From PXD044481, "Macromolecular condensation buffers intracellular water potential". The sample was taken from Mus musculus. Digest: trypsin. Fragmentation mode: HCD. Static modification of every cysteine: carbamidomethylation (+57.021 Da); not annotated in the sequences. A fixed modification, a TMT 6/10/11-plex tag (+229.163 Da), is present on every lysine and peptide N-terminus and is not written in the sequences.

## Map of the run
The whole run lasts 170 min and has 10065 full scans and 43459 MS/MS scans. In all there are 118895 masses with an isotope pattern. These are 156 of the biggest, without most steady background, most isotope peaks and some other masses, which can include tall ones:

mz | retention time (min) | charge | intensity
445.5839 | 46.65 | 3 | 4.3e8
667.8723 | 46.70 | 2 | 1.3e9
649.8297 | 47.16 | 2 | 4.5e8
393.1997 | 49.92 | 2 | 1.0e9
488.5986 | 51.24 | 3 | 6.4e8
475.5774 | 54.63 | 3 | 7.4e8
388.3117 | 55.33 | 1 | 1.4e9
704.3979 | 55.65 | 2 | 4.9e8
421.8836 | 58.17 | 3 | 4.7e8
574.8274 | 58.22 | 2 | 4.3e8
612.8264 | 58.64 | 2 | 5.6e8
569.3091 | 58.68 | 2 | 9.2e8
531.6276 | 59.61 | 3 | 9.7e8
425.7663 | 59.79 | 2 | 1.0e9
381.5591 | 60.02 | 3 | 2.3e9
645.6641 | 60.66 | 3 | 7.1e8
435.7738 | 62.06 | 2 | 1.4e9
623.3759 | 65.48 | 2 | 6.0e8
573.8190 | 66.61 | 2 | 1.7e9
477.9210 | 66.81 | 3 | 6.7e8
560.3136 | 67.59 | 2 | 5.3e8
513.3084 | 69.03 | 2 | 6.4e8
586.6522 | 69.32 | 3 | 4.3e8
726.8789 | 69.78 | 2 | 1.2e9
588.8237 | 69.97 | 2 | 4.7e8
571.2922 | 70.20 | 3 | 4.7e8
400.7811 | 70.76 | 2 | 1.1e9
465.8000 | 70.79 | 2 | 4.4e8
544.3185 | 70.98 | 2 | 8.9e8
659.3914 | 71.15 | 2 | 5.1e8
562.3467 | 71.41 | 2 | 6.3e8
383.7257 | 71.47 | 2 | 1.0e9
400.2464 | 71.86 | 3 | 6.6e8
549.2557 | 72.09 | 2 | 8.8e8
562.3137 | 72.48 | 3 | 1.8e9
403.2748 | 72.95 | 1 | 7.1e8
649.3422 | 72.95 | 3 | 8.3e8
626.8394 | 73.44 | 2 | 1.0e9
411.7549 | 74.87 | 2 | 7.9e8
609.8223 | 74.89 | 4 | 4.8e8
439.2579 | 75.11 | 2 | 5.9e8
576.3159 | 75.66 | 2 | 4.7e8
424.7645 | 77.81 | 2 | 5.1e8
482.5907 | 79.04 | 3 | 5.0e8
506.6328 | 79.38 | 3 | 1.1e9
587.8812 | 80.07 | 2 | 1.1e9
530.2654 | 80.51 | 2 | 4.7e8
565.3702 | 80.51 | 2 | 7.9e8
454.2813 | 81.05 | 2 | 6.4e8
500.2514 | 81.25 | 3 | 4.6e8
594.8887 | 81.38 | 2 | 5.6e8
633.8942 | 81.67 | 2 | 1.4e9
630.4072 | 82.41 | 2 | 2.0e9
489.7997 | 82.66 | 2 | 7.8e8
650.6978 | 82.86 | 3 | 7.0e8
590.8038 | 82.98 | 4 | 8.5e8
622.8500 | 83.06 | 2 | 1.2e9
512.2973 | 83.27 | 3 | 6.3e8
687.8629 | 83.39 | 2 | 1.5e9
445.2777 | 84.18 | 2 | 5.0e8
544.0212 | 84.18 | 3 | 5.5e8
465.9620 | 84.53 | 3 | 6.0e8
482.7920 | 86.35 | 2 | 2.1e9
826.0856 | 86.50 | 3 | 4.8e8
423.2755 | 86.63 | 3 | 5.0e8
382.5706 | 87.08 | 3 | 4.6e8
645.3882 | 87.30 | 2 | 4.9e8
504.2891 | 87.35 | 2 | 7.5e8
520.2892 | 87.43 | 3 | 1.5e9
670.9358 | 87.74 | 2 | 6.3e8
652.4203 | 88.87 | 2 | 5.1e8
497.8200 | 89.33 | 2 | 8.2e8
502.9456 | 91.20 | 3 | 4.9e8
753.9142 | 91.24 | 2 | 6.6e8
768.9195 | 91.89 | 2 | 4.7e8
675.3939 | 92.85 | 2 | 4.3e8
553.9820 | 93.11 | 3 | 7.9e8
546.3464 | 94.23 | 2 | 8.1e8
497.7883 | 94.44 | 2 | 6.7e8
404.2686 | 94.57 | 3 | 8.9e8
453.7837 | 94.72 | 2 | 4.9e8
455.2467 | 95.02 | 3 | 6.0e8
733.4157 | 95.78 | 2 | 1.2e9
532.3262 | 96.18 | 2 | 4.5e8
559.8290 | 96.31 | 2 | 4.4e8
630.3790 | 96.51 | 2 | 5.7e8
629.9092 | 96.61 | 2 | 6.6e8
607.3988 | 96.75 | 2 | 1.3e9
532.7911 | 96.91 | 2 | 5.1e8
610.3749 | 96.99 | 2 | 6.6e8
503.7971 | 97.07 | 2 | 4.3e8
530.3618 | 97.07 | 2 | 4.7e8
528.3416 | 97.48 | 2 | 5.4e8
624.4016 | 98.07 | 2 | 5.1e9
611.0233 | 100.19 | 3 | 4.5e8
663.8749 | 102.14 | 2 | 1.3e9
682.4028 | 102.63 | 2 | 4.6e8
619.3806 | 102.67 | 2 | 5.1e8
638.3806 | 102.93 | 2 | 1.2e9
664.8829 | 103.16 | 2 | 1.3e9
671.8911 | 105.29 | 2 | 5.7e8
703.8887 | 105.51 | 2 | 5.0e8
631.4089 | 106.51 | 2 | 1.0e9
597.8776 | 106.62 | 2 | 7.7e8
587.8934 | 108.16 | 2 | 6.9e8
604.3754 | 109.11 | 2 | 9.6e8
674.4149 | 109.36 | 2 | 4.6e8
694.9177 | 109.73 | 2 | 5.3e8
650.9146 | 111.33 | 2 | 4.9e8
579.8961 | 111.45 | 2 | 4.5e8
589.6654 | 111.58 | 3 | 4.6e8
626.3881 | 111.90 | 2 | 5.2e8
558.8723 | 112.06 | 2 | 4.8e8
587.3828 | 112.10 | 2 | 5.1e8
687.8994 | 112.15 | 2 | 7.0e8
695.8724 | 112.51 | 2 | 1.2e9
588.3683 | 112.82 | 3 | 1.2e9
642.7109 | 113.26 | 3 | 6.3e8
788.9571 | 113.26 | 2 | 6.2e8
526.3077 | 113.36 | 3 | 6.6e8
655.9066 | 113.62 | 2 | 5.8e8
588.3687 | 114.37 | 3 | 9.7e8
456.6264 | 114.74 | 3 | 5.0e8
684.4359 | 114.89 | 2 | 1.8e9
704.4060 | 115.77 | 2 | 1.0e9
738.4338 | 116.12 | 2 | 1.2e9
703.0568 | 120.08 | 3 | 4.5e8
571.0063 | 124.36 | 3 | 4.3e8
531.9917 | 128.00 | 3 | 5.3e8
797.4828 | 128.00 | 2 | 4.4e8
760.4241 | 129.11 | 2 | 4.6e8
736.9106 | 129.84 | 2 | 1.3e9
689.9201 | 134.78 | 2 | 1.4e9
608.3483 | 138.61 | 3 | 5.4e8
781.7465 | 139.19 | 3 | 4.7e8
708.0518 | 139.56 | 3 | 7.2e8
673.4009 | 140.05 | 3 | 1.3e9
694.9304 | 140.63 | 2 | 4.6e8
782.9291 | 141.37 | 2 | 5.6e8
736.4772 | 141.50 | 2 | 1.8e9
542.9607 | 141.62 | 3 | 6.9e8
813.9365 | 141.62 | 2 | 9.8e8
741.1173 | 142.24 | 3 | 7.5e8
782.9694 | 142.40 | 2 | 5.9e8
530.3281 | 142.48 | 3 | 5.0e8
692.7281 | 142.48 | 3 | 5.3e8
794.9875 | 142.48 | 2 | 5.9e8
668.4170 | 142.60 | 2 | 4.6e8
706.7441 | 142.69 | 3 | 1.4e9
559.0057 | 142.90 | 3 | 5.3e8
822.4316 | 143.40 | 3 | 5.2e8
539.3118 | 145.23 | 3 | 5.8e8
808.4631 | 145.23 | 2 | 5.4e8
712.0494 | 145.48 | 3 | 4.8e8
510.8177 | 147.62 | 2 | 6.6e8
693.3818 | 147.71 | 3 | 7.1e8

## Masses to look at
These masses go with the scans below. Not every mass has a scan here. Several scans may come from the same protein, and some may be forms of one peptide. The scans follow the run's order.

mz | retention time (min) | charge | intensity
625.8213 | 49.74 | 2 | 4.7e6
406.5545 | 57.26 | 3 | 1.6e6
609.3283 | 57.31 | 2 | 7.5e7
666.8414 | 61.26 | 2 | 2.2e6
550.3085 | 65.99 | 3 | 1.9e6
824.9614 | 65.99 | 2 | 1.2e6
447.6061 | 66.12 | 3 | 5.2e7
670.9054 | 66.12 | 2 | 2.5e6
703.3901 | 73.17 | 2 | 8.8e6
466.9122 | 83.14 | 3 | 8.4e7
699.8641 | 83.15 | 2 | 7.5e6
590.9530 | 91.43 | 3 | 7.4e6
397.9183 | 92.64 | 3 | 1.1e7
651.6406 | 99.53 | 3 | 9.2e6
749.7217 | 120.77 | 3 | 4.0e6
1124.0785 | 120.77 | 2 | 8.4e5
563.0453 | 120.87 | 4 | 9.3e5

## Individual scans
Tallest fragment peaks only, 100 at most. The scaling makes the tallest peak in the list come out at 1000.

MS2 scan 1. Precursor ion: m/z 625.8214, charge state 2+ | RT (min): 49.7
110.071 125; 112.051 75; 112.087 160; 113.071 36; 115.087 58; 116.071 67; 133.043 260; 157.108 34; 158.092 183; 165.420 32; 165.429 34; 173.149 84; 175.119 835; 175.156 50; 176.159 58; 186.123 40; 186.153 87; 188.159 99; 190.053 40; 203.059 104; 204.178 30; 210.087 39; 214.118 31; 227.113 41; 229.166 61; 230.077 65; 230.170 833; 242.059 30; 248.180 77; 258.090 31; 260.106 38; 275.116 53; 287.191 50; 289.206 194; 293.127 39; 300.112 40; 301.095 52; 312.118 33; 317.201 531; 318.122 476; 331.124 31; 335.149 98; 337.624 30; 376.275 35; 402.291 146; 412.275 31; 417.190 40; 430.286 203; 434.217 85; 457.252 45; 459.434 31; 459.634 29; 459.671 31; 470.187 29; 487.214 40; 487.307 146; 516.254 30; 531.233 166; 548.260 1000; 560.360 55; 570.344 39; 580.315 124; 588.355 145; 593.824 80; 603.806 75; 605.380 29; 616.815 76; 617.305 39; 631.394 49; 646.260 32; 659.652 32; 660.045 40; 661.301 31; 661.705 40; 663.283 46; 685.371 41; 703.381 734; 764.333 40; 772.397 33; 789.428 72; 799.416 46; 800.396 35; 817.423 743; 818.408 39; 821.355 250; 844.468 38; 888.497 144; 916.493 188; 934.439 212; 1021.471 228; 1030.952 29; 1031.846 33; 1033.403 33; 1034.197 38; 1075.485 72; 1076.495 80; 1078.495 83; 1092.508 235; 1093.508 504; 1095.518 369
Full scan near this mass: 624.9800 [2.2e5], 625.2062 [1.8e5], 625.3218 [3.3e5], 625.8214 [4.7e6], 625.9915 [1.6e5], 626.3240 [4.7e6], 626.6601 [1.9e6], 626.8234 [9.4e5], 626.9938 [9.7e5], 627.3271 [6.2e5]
Candidates, best first:
#1 SIGTDNVCR	secure, 99%
From: Importin-11 (Ipo11, Q8K2V6)
Annotated peaks: y(1) +R 175.119, y(2) +C 335.149, y(3) +V 434.217, y(4) +N 548.260, y(5) +D 663.283, y(6) +T 764.333, y(7) +G 821.355, y(8) +I 934.439, b(1) +S 317.201, b(2) +I 430.286, b(3) +G 487.307, b(4) +T 588.355, b(5) +D 703.381, b(6) +N 817.423, b(7) +V 916.493, y(1)-H2O 157.108, y(1)-NH3 158.092, y(2)-NH3 318.122, y(3)-NH3 417.190, y(4)-NH3 531.233, y(5)-NH3 646.260, b(2)-H2O 412.275, b(4)-H2O 570.344, b(5)-H2O 685.371, b(6)-H2O 799.416, b(6)-NH3 800.396, a(1) 289.206, a(2) 402.291, a(4) 560.360, a(6) 789.428, a(7) 888.497, precursor-H2O 2+ 616.815, precursor-NH3 2+ 617.305, internal NV-CO 186.123, internal NV 214.118, internal DN 230.077, internal VC 260.106, internal TDN 331.124, imm(R-NH3) 112.087, imm(C(cam)) 133.043, whole tag 230.170

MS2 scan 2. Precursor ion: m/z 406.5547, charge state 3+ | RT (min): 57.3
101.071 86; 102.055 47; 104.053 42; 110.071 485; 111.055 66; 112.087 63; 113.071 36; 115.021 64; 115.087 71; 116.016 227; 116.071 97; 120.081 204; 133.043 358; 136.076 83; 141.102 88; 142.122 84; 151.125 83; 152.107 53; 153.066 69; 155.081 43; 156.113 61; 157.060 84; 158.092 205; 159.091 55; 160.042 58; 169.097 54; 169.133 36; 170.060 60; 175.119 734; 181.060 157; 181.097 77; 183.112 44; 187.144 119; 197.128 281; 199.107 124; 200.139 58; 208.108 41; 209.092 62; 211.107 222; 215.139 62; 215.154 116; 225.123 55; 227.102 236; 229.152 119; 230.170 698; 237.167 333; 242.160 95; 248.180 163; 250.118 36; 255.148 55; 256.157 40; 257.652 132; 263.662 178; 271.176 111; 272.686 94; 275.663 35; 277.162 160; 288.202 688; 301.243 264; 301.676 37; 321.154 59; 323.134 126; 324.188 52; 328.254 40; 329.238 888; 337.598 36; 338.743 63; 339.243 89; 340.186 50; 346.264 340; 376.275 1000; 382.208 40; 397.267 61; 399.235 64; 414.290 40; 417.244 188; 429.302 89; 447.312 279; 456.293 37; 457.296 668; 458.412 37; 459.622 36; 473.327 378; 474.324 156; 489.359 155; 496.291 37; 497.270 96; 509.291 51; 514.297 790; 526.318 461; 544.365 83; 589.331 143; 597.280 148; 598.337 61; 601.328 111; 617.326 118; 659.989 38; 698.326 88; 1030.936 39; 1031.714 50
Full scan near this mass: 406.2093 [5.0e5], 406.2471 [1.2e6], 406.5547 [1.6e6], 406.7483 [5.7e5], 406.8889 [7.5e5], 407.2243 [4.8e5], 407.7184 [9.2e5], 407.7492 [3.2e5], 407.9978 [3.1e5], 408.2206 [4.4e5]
Candidates, best first:
#1 VQCSPELR	secure, 99%
From: Frizzled-7 (Fzd7, Q61090) (or a close relative)
Annotated peaks: y(1) +R 175.119, y(2) +L 288.202, y(3) +E 417.244, y(4) +P 514.297, y(4) 2+ 257.652, y(5) +S 601.328, b(1) +V 329.238, b(2) +Q 457.296, b(3) +C 617.326, y(1)-NH3 158.092, y(2)-NH3 271.176, y(3)-H2O 399.235, y(4)-H2O 496.291, y(4)-NH3 497.270, a(1) 301.243, a(2) 429.302, a(3) 589.331, internal PEL 340.186, imm(Q) 101.071, imm(E) 102.055, imm(R-NH3) 112.087, imm(C(cam)) 133.043, whole tag 230.170

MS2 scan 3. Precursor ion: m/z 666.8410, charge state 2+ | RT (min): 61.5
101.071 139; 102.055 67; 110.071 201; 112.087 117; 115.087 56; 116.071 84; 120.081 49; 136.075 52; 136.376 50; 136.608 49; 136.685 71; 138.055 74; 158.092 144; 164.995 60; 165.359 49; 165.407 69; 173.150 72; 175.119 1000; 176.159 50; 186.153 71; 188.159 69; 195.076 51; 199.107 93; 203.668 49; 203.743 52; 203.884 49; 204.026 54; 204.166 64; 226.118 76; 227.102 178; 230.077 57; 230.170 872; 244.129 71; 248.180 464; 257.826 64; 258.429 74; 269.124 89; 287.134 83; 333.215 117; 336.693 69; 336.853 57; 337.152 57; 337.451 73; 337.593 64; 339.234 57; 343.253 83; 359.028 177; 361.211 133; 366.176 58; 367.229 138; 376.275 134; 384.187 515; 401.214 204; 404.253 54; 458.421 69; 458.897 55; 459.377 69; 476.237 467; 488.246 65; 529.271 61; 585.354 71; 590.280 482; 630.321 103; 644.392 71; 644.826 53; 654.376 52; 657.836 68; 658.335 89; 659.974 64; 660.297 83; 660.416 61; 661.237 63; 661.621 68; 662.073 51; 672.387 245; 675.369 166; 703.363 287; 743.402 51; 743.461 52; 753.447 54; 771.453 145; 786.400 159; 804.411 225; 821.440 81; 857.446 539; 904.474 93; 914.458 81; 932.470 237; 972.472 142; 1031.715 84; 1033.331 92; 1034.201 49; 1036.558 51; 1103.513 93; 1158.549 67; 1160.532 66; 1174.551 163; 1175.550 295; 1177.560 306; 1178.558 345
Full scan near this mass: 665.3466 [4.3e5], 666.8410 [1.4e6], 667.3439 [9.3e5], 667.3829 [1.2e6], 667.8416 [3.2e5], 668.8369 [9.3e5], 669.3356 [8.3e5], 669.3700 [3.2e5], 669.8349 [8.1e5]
Candidates, best first:
#1 MDNITQPER	secure, 99%
From: Importin-11 (Ipo11, Q8K2V6)
Annotated peaks: y(1) +R 175.119, y(3) +PE 401.214, y(4) +Q 529.271, y(5) +T 630.321, y(6) +I 743.402, y(7) +N 857.446, y(8) +D 972.472, b(1) +M 361.211, b(2) +D 476.237, b(3) +N 590.280, b(4) +I 703.363, b(5) +T 804.411, b(6) +Q 932.470, y(1)-NH3 158.092, y(2)-NH3 287.134, y(3)-NH3 384.187, b(5)-H2O 786.400, b(6)-H2O 914.458, a(1) 333.215, a(4) 675.369, a(6) 904.474, precursor-H2O 2+ 657.836, imm(Q) 101.071, imm(E) 102.055, imm(R-NH3) 112.087, whole tag 230.170, precursor-H2O 2+ M+1 658.335

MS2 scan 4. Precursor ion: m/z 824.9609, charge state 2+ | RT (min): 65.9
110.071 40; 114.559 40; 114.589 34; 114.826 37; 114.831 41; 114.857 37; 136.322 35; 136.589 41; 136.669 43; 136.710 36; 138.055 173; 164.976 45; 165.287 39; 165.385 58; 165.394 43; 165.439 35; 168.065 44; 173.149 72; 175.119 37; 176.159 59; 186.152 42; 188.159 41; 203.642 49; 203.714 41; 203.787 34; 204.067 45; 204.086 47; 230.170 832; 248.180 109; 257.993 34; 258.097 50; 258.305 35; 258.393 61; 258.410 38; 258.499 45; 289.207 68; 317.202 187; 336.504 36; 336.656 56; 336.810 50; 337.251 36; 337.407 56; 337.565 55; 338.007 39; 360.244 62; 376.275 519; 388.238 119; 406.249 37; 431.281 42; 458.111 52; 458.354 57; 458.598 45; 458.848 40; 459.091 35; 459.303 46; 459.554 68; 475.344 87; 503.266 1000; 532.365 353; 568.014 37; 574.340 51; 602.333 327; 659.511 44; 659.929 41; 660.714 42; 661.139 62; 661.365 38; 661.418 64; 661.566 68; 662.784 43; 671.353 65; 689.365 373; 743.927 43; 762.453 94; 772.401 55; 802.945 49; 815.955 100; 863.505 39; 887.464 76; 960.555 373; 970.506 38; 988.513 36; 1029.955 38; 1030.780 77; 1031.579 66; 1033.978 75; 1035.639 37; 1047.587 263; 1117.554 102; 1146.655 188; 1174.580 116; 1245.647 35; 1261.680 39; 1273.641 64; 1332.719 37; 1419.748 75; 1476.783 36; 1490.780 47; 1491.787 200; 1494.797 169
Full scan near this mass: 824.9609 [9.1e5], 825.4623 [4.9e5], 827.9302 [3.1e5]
Candidates, best first:
#1 SADVSPTTEGVK	secure, 99%
From: Tripartite motif-containing protein 2 (Trim2, Q9ESN6)
Annotated peaks: y(1) +K 376.275, y(2) +V 475.344, y(3) +G 532.365, y(5) +TE 762.453, y(6) +T 863.505, y(7) +P 960.555, y(8) +S 1047.587, y(9) +V 1146.655, y(10) +D 1261.680, y(11) +A 1332.719, b(1) +S 317.202, b(2) +A 388.238, b(3) +D 503.266, b(4) +V 602.333, b(5) +S 689.365, b(7) +PT 887.464, b(8) +T 988.513, b(9) +E 1117.554, b(10) +G 1174.580, b(11) +V 1273.641, b(5)-H2O 671.353, b(8)-H2O 970.506, a(1) 289.207, a(2) 360.244, a(4) 574.340, a(11) 1245.647, precursor-H2O 2+ 815.955, whole tag 230.170

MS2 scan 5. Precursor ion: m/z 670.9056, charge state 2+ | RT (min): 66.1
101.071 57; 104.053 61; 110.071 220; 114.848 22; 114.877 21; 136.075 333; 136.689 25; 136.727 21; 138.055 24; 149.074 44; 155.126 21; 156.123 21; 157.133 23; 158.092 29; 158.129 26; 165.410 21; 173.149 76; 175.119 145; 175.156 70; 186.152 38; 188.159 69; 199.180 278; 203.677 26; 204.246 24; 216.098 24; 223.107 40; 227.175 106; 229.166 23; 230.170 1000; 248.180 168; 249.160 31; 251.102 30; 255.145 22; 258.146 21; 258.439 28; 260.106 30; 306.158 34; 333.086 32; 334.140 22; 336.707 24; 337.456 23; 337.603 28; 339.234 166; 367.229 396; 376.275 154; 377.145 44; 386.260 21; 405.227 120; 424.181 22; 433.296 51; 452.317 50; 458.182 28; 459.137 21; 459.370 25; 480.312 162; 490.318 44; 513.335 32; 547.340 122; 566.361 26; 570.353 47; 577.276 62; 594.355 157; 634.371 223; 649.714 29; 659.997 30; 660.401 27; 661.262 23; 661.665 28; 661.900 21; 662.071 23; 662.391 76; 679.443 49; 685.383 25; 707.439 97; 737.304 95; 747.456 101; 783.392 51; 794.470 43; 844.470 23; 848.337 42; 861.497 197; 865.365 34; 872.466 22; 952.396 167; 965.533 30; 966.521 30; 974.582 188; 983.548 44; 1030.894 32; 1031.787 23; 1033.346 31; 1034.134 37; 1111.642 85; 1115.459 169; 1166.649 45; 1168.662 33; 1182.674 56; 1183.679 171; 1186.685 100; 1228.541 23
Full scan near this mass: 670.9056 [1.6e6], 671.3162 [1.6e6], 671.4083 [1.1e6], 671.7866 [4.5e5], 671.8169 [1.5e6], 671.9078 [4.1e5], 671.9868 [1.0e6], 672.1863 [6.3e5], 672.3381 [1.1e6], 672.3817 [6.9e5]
Candidates, best first:
#1 HLNLSGNK	secure, 99%
From: Acidic leucine-rich nuclear phosphoprotein 32 family member A (Anp32a, O35381) (or a close relative)
Annotated peaks: y(1) +K 376.275, y(2) +N 490.318, y(3) +G 547.340, y(4) +S 634.371, y(5) +L 747.456, y(6) +N 861.497, y(7) +L 974.582, b(1) +H 367.229, b(2) +L 480.312, b(3) +N 594.355, b(4) +L 707.439, b(5) +S 794.470, b(7) +GN 965.533, y(6)-NH3 844.470, a(1) 339.234, a(2) 452.317, a(3) 566.361, a(4) 679.443, precursor-H2O 2+ 661.900, precursor-NH3 2+ 662.391, internal LSG 258.146, imm(H) 110.071, whole tag 230.170

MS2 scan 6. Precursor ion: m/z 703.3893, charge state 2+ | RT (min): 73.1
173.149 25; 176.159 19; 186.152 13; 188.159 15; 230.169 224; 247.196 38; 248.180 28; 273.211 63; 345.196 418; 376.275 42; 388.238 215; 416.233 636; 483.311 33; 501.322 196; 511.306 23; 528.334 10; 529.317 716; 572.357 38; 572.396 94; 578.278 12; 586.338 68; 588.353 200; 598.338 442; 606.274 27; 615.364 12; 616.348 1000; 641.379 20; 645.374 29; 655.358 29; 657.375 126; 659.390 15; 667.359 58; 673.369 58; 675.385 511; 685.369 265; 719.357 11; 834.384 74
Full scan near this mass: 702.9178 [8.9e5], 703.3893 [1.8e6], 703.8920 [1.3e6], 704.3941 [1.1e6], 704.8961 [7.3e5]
Candidates, best first:
#1 SCEIDPVK	probable, 90%
From: Ras GTPase-activating protein 2 (Rasa2, P58069) (or a close relative)
Annotated peaks: y(1) +K 376.275, y(3) +PV 572.396, b(3) +SCE 606.274, b(4) +I 719.357, b(5) +D 834.384, a(3) 578.278, whole tag 230.169

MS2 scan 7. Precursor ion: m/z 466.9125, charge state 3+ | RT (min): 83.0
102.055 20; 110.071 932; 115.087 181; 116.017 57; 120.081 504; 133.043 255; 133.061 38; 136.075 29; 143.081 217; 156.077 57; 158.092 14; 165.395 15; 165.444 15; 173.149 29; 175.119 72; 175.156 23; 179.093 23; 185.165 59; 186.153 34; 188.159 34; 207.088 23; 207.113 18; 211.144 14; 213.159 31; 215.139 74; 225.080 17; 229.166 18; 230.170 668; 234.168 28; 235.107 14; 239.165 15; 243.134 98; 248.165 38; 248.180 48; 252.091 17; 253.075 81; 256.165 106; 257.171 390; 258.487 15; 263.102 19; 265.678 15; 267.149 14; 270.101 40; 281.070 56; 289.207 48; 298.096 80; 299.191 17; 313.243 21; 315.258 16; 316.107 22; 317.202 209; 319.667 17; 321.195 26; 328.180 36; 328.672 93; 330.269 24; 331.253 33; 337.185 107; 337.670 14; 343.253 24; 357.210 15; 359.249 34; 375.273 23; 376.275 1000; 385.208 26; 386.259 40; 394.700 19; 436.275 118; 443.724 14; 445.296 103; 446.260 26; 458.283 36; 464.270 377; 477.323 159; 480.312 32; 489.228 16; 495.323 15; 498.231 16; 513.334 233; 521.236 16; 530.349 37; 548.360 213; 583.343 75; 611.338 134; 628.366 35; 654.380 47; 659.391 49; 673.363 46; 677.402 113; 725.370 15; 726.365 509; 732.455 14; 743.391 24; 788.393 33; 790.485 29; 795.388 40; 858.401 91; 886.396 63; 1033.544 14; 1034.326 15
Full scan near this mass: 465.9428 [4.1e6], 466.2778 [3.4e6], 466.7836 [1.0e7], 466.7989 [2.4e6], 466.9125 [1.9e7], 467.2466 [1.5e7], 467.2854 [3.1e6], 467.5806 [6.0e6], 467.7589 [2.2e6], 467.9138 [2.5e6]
Candidates, best first:
#1 SFFDCHK	secure, 99%
From: Retinoid-inducible serine carboxypeptidase (Scpep1, Q920A5)
Annotated peaks: y(1) +K 376.275, y(2) +H 513.334, y(2) 2+ 257.171, y(3) +C 673.363, y(3) 2+ 337.185, y(4) +D 788.393, y(4) 2+ 394.700, b(1) +S 317.202, b(2) +F 464.270, b(3) +F 611.338, b(4) +D 726.365, b(5) +C 886.396, y(1)-NH3 359.249, y(2)-H2O 495.323, y(3)-NH3 2+ 328.672, b(2)-H2O 446.260, a(1) 289.207, a(2) 436.275, a(3) 583.343, a(5) 858.401, internal FD-CO 235.107, internal FD 263.102, internal CH-CO 270.101, internal CH 298.096, imm(H) 110.071, imm(F) 120.081, imm(C(cam)) 133.043, whole tag 230.170

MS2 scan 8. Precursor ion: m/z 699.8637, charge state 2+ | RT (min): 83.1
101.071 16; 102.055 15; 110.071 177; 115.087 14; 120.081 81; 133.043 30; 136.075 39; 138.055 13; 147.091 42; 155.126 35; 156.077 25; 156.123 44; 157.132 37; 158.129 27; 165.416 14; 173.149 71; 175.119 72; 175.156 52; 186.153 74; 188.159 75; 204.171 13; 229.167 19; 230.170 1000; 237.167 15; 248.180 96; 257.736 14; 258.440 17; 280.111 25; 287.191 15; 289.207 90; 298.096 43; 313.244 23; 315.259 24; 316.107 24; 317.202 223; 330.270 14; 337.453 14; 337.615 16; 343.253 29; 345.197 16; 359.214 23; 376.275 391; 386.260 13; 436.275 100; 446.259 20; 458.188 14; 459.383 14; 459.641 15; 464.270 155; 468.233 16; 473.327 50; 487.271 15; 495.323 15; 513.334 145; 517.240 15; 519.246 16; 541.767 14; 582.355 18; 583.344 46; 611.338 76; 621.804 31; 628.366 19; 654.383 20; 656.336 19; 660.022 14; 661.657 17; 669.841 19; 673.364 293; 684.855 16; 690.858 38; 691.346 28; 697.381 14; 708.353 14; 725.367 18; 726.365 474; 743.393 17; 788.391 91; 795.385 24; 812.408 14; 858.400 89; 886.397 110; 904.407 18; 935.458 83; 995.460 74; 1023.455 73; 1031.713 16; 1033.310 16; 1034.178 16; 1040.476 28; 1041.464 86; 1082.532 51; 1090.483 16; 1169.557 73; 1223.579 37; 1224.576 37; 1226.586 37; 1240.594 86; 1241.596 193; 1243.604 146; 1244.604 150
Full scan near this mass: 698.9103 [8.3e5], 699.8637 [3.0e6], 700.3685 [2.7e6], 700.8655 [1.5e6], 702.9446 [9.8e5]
The same neutral mass as scan 7, at another charge and at about the same time. Recurring here: scan 7's b(2), b(3), b(4), b(5), y(1), y(2), y(3) and y(4).
Candidates, best first:
#1 SFFDCHK	secure, 99%
From: Retinoid-inducible serine carboxypeptidase (Scpep1, Q920A5)
Annotated peaks: y(1) +K 376.275, y(2) +H 513.334, y(3) +C 673.364, y(4) +D 788.391, y(5) +F 935.458, y(5) 2+ 468.233, y(6) +F 1082.532, y(6) 2+ 541.767, b(1) +S 317.202, b(2) +F 464.270, b(3) +F 611.338, b(4) +D 726.365, b(5) +C 886.397, b(6) +H 1023.455, y(2)-H2O 495.323, y(3)-NH3 656.336, b(2)-H2O 446.259, b(4)-H2O 708.353, a(1) 289.207, a(2) 436.275, a(3) 583.344, a(5) 858.400, a(6) 995.460, precursor-H2O 2+ 690.858, precursor-NH3 2+ 691.346, internal CH 298.096, imm(H) 110.071, imm(F) 120.081, imm(C(cam)) 133.043, whole tag 230.170

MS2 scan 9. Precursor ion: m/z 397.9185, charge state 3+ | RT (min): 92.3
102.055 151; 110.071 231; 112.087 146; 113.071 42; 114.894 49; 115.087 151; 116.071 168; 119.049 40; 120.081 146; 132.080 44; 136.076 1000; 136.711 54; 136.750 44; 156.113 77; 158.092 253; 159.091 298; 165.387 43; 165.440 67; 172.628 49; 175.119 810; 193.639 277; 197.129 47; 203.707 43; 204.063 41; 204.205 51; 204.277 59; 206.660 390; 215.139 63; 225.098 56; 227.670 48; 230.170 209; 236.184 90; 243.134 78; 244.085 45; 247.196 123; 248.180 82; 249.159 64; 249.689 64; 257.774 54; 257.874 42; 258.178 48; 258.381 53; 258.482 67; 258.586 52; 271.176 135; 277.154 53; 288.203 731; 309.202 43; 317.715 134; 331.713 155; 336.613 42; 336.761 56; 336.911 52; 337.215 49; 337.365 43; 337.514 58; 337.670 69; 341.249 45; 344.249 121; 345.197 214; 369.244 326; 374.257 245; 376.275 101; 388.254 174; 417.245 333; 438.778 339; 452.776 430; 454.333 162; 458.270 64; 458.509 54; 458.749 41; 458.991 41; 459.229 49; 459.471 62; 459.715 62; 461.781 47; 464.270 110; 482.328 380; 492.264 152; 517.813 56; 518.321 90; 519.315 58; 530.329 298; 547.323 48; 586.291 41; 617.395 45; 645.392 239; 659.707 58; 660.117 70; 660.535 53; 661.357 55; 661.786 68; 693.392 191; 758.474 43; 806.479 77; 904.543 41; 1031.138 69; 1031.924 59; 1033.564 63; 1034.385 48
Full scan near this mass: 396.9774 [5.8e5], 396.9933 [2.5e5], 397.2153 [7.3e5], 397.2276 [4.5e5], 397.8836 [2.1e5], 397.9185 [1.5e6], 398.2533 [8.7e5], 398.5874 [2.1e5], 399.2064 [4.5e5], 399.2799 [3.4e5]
Candidates, best first:
#1 RIYLELR	secure, 99%
From: Acidic leucine-rich nuclear phosphoprotein 32 family member A (Anp32a, O35381)
Annotated peaks: y(1) +R 175.119, y(2) +L 288.203, y(3) +E 417.245, y(4) +L 530.329, y(5) +Y 693.392, y(6) +I 806.479, b(1) 2+ +R 193.639, b(3) 2+ +IY 331.713, b(4) 2+ +L 388.254, b(5) +E 904.543, b(5) 2+ 452.776, y(1)-NH3 158.092, y(2)-NH3 271.176, b(2)-NH3 482.328, b(3)-NH3 645.392, b(4)-NH3 758.474, internal LE-CO 215.139, internal LE 243.134, internal IY-CO 249.159, internal IY 277.154, imm(E) 102.055, imm(R-NH3) 112.087, imm(Y) 136.076, whole tag 230.170

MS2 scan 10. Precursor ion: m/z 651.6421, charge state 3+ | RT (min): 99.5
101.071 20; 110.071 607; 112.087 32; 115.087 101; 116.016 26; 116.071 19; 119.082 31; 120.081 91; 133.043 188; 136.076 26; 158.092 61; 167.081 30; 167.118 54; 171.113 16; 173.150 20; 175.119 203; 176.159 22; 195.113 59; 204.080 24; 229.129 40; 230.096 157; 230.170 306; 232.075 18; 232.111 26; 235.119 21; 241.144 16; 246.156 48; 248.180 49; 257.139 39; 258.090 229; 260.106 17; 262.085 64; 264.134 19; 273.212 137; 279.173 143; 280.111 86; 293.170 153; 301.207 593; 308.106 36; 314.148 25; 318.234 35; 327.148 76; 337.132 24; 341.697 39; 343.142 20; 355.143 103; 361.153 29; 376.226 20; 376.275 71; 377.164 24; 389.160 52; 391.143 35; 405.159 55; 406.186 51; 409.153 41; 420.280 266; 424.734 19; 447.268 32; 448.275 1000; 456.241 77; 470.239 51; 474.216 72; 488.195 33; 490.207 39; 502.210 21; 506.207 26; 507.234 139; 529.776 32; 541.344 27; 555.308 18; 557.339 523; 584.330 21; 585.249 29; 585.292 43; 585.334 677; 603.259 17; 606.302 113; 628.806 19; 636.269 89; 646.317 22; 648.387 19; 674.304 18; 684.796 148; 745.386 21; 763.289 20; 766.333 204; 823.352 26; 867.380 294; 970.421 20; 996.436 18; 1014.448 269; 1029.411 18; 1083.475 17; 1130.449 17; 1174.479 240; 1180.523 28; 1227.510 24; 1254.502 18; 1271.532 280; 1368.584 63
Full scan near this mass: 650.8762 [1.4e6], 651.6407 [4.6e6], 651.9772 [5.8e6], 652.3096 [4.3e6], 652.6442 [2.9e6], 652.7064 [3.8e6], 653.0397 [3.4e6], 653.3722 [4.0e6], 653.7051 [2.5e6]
Candidates, best first:
#1 AFHPPCFTCVTCAR	secure, 99%
From: Filamin-binding LIM protein 1 (Fblim1, Q71FD7)
Annotated peaks: y(1) +R 175.119, y(2) +A 246.156, y(3) +C 406.186, y(4) +T 507.234, y(5) +V 606.302, y(6) +C 766.333, y(7) +T 867.380, y(8) +F 1014.448, y(9) +C 1174.479, y(10) +P 1271.532, y(10) 2+ 636.269, y(11) +P 1368.584, y(11) 2+ 684.796, b(1) +A 301.207, b(2) +F 448.275, b(3) +H 585.334, b(3) 2+ 293.170, b(4) 2+ +P 341.697, b(6) 2+ +PC 470.239, y(1)-NH3 158.092, y(2)-NH3 229.129, y(3)-NH3 389.160, y(4)-NH3 490.207, y(8)-H2O 996.436, y(10)-NH3 1254.502, b(8)-H2O 2+ 585.292, a(1) 273.212, a(2) 420.280, a(3) 557.339, internal PP-CO 167.118, internal PP 195.113, internal CA-CO 204.080, internal PC-CO 230.096, internal CA 232.075, internal CV-CO 232.111, internal HP 235.119, internal PC 258.090, internal CV 260.106, internal TC 262.085, internal CF-CO 280.111, internal CF 308.106, internal TCV-H2O 343.142, internal PPC 355.143, internal TCV 361.153, internal CFT-H2O 391.143, internal PCF 405.159, internal CFT 409.153, internal PPCF 502.210, internal PCFT 506.207, internal PPCFT 603.259, internal PPCFTC 763.289, imm(H) 110.071, imm(R-NH3) 112.087, imm(F) 120.081, imm(C(cam)) 133.043, whole tag 230.170

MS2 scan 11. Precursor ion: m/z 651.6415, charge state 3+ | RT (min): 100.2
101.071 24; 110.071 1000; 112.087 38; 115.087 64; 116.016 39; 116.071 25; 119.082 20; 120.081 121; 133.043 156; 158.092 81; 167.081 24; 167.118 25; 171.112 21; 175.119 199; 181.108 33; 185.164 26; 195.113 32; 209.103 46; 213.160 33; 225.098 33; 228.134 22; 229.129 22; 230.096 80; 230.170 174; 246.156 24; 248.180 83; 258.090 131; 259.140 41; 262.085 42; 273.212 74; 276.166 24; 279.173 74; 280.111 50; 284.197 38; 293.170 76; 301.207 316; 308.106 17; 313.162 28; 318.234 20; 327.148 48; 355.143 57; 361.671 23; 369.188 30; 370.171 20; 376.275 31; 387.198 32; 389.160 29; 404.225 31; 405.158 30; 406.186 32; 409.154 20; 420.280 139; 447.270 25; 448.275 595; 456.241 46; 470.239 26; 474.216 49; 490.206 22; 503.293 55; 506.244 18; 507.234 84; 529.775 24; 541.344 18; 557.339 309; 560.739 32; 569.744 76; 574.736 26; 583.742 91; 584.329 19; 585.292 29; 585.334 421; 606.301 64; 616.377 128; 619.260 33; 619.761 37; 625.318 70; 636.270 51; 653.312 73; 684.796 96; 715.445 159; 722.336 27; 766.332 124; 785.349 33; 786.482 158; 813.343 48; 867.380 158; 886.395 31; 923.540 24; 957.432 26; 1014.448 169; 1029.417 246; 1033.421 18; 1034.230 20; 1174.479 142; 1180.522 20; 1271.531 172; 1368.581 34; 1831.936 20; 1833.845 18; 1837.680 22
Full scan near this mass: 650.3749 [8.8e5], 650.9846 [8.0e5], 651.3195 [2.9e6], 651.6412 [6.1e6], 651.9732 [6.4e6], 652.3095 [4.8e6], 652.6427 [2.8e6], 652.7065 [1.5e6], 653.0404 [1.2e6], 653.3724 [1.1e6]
The same precursor as scan 10. Shared peaks include that scan's y(6), y(7), y(8), y(9), y(10), y(10) 2+, y(11) and y(11) 2+.
Candidates, best first:
#1 AFHPPCFTCVTCAR	secure, 99%
From: Filamin-binding LIM protein 1 (Fblim1, Q71FD7)
Annotated peaks: y(1) +R 175.119, y(2) +A 246.156, y(3) +C 406.186, y(4) +T 507.234, y(5) +V 606.301, y(6) +C 766.332, y(7) +T 867.380, y(8) +F 1014.448, y(9) +C 1174.479, y(10) +P 1271.531, y(10) 2+ 636.270, y(11) +P 1368.581, y(11) 2+ 684.796, b(1) +A 301.207, b(2) +F 448.275, b(3) +H 585.334, b(3) 2+ 293.170, b(6) 2+ +PPC 470.239, y(1)-NH3 158.092, y(2)-NH3 229.129, y(3)-NH3 389.160, y(4)-NH3 490.206, b(8)-H2O 2+ 585.292, a(1) 273.212, a(2) 420.280, a(3) 557.339, internal PP-CO 167.118, internal PP 195.113, internal PC-CO 230.096, internal PC 258.090, internal TC 262.085, internal CF-CO 280.111, internal CF 308.106, internal PPC 355.143, internal PCF 405.158, internal CFT 409.154, imm(H) 110.071, imm(R-NH3) 112.087, imm(F) 120.081, imm(C(cam)) 133.043, whole tag 230.170

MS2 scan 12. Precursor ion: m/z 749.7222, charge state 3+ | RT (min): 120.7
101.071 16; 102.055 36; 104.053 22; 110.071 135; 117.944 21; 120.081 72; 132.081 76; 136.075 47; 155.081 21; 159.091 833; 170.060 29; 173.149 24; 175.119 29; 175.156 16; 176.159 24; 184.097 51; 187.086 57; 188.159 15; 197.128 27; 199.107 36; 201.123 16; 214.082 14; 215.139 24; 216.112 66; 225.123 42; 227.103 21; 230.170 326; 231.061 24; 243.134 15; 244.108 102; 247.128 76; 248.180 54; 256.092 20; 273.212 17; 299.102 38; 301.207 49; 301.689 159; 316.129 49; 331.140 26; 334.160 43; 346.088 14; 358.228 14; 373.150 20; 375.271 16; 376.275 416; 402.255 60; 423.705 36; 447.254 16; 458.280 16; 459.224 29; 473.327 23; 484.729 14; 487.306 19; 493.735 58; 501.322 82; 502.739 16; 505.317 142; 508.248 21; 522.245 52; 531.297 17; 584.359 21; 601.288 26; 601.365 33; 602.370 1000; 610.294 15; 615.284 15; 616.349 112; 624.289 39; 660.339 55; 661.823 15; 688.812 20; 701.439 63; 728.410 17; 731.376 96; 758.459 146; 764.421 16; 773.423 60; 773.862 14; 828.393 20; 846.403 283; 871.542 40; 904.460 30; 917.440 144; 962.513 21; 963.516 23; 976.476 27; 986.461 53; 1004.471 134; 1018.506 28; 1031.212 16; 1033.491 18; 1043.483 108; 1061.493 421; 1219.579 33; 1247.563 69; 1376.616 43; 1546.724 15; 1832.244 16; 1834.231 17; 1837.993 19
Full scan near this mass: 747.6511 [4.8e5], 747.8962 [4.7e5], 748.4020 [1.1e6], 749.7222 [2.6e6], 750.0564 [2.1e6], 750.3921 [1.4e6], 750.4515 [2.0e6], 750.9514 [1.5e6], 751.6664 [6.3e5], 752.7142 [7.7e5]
Candidates, best first:
#1 ATVDDDASGWELGVPEK	secure, 99%
From: N-alpha-acetyltransferase 35, NatC auxiliary subunit (Naa35, Q6PHQ8)
Annotated peaks: y(1) +K 376.275, y(2) +E 505.317, y(3) +P 602.370, y(3) 2+ 301.689, y(4) +V 701.439, y(5) +G 758.459, y(6) +L 871.542, b(1) +A 301.207, b(2) +T 402.255, b(3) +V 501.322, b(4) +D 616.349, b(5) +D 731.376, b(6) +D 846.403, b(7) +A 917.440, b(8) +S 1004.471, b(9) +G 1061.493, b(10) +W 1247.563, b(11) +E 1376.616, b(13) +LG 1546.724, y(2)-H2O 487.306, y(3)-H2O 584.359, b(6)-H2O 828.393, b(8)-H2O 986.461, b(9)-H2O 1043.483, a(1) 273.212, a(3) 473.327, a(8) 976.476, a(9) 1033.491, a(10) 1219.579, internal VP 197.128, internal PE-CO 199.107, internal TV 201.123, internal EL-CO 215.139, internal GW-CO 216.112, internal EL-H2O 225.123, internal PE 227.103, internal DD 231.061, internal EL 243.134, internal GW 244.108, internal WE 316.129, internal SGW 331.140, internal DDD 346.088, internal GWE 373.150, imm(E) 102.055, imm(W) 159.091, whole tag 230.170

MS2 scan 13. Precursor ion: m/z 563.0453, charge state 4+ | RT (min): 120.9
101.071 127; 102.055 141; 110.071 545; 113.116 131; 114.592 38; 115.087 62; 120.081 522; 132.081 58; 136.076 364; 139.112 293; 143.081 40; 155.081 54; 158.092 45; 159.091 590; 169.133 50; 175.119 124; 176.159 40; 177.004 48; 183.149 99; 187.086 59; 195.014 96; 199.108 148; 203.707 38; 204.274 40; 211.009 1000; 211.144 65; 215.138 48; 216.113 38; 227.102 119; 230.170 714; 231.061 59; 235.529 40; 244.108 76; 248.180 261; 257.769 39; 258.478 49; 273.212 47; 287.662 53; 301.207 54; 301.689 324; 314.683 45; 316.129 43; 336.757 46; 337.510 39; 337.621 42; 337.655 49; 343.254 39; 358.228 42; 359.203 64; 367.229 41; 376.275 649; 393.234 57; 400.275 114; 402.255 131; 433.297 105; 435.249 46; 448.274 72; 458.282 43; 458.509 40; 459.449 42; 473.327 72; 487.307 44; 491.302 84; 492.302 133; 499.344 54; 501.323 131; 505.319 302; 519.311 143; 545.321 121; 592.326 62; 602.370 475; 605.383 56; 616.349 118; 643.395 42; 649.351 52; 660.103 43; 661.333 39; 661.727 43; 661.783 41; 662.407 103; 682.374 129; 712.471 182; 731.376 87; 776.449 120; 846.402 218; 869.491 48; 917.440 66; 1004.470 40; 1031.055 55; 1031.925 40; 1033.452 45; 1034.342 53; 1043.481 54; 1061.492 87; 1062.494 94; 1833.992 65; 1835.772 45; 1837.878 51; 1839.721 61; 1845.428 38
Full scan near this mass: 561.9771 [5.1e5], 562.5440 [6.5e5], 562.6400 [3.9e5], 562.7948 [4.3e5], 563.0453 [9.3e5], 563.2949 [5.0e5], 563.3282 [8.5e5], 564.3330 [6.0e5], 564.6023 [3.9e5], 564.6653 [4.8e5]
Candidates, best first:
#1 ATVDDDASGWELGVPEK with an M+2 precursor	secure, 99%
From: N-alpha-acetyltransferase 35, NatC auxiliary subunit (Naa35, Q6PHQ8)
Annotated peaks: y(1) +K 376.275, y(2) +E 505.319, y(3) +P 602.370, y(3) 2+ 301.689, b(1) +A 301.207, b(2) +T 402.255, b(3) +V 501.323, b(4) +D 616.349, b(5) +D 731.376, b(6) +D 846.402, b(7) +A 917.440, b(8) +S 1004.470, b(9) +G 1061.492, y(2)-H2O 487.307, b(9)-H2O 1043.481, a(1) 273.212, a(3) 473.327, imm(E) 102.055, imm(W) 159.091, whole tag 230.170, b(9) M+1 1062.494

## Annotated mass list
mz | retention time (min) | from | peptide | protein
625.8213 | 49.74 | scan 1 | SIGTDNVCR | Ipo11
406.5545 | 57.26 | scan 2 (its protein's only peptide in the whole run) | VQCSPELR | Fzd7 (or a close relative) (rests on one peptide)
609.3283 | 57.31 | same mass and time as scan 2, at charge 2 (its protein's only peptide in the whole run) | VQCSPELR | Fzd7 (or a close relative) (rests on one peptide)
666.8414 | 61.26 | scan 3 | MDNITQPER | Ipo11
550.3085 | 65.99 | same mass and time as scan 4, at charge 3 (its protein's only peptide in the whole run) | SADVSPTTEGVK | Trim2 (rests on one peptide)
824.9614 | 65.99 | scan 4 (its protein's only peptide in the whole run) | SADVSPTTEGVK | Trim2 (rests on one peptide)
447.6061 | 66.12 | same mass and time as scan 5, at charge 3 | HLNLSGNK | Anp32a (or a close relative)
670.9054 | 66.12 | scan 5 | HLNLSGNK | Anp32a (or a close relative)
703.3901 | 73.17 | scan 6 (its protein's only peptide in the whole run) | SCEIDPVK | Rasa2 (or a close relative) (rests on one peptide)
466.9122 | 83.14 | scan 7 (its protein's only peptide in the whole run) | SFFDCHK | Scpep1 (rests on one peptide)
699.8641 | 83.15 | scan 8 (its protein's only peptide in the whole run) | SFFDCHK | Scpep1 (rests on one peptide)
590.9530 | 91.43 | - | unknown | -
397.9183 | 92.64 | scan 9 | RIYLELR | Anp32a
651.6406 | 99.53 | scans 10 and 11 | AFHPPCFTCVTCAR | Fblim1
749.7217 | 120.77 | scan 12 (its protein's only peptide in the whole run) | ATVDDDASGWELGVPEK | Naa35 (rests on one peptide)
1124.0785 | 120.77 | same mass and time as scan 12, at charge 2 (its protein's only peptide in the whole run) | ATVDDDASGWELGVPEK | Naa35 (rests on one peptide)
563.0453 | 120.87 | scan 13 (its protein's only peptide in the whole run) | ATVDDDASGWELGVPEK with an M+2 precursor | Naa35 (rests on one peptide)

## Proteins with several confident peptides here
- Scans 1 and 3: 2 peptides of Importin-11 (Ipo11, Q8K2V6). These scans cover residues 255-263 and 836-844 of its 975 residues.
- Scans 5 and 9: 2 peptides of Acidic leucine-rich nuclear phosphoprotein 32 family member A (Anp32a, O35381). These scans cover residues 6-12 and 92-99 of its 247 residues. 1 of the peptides could also come from a close relative.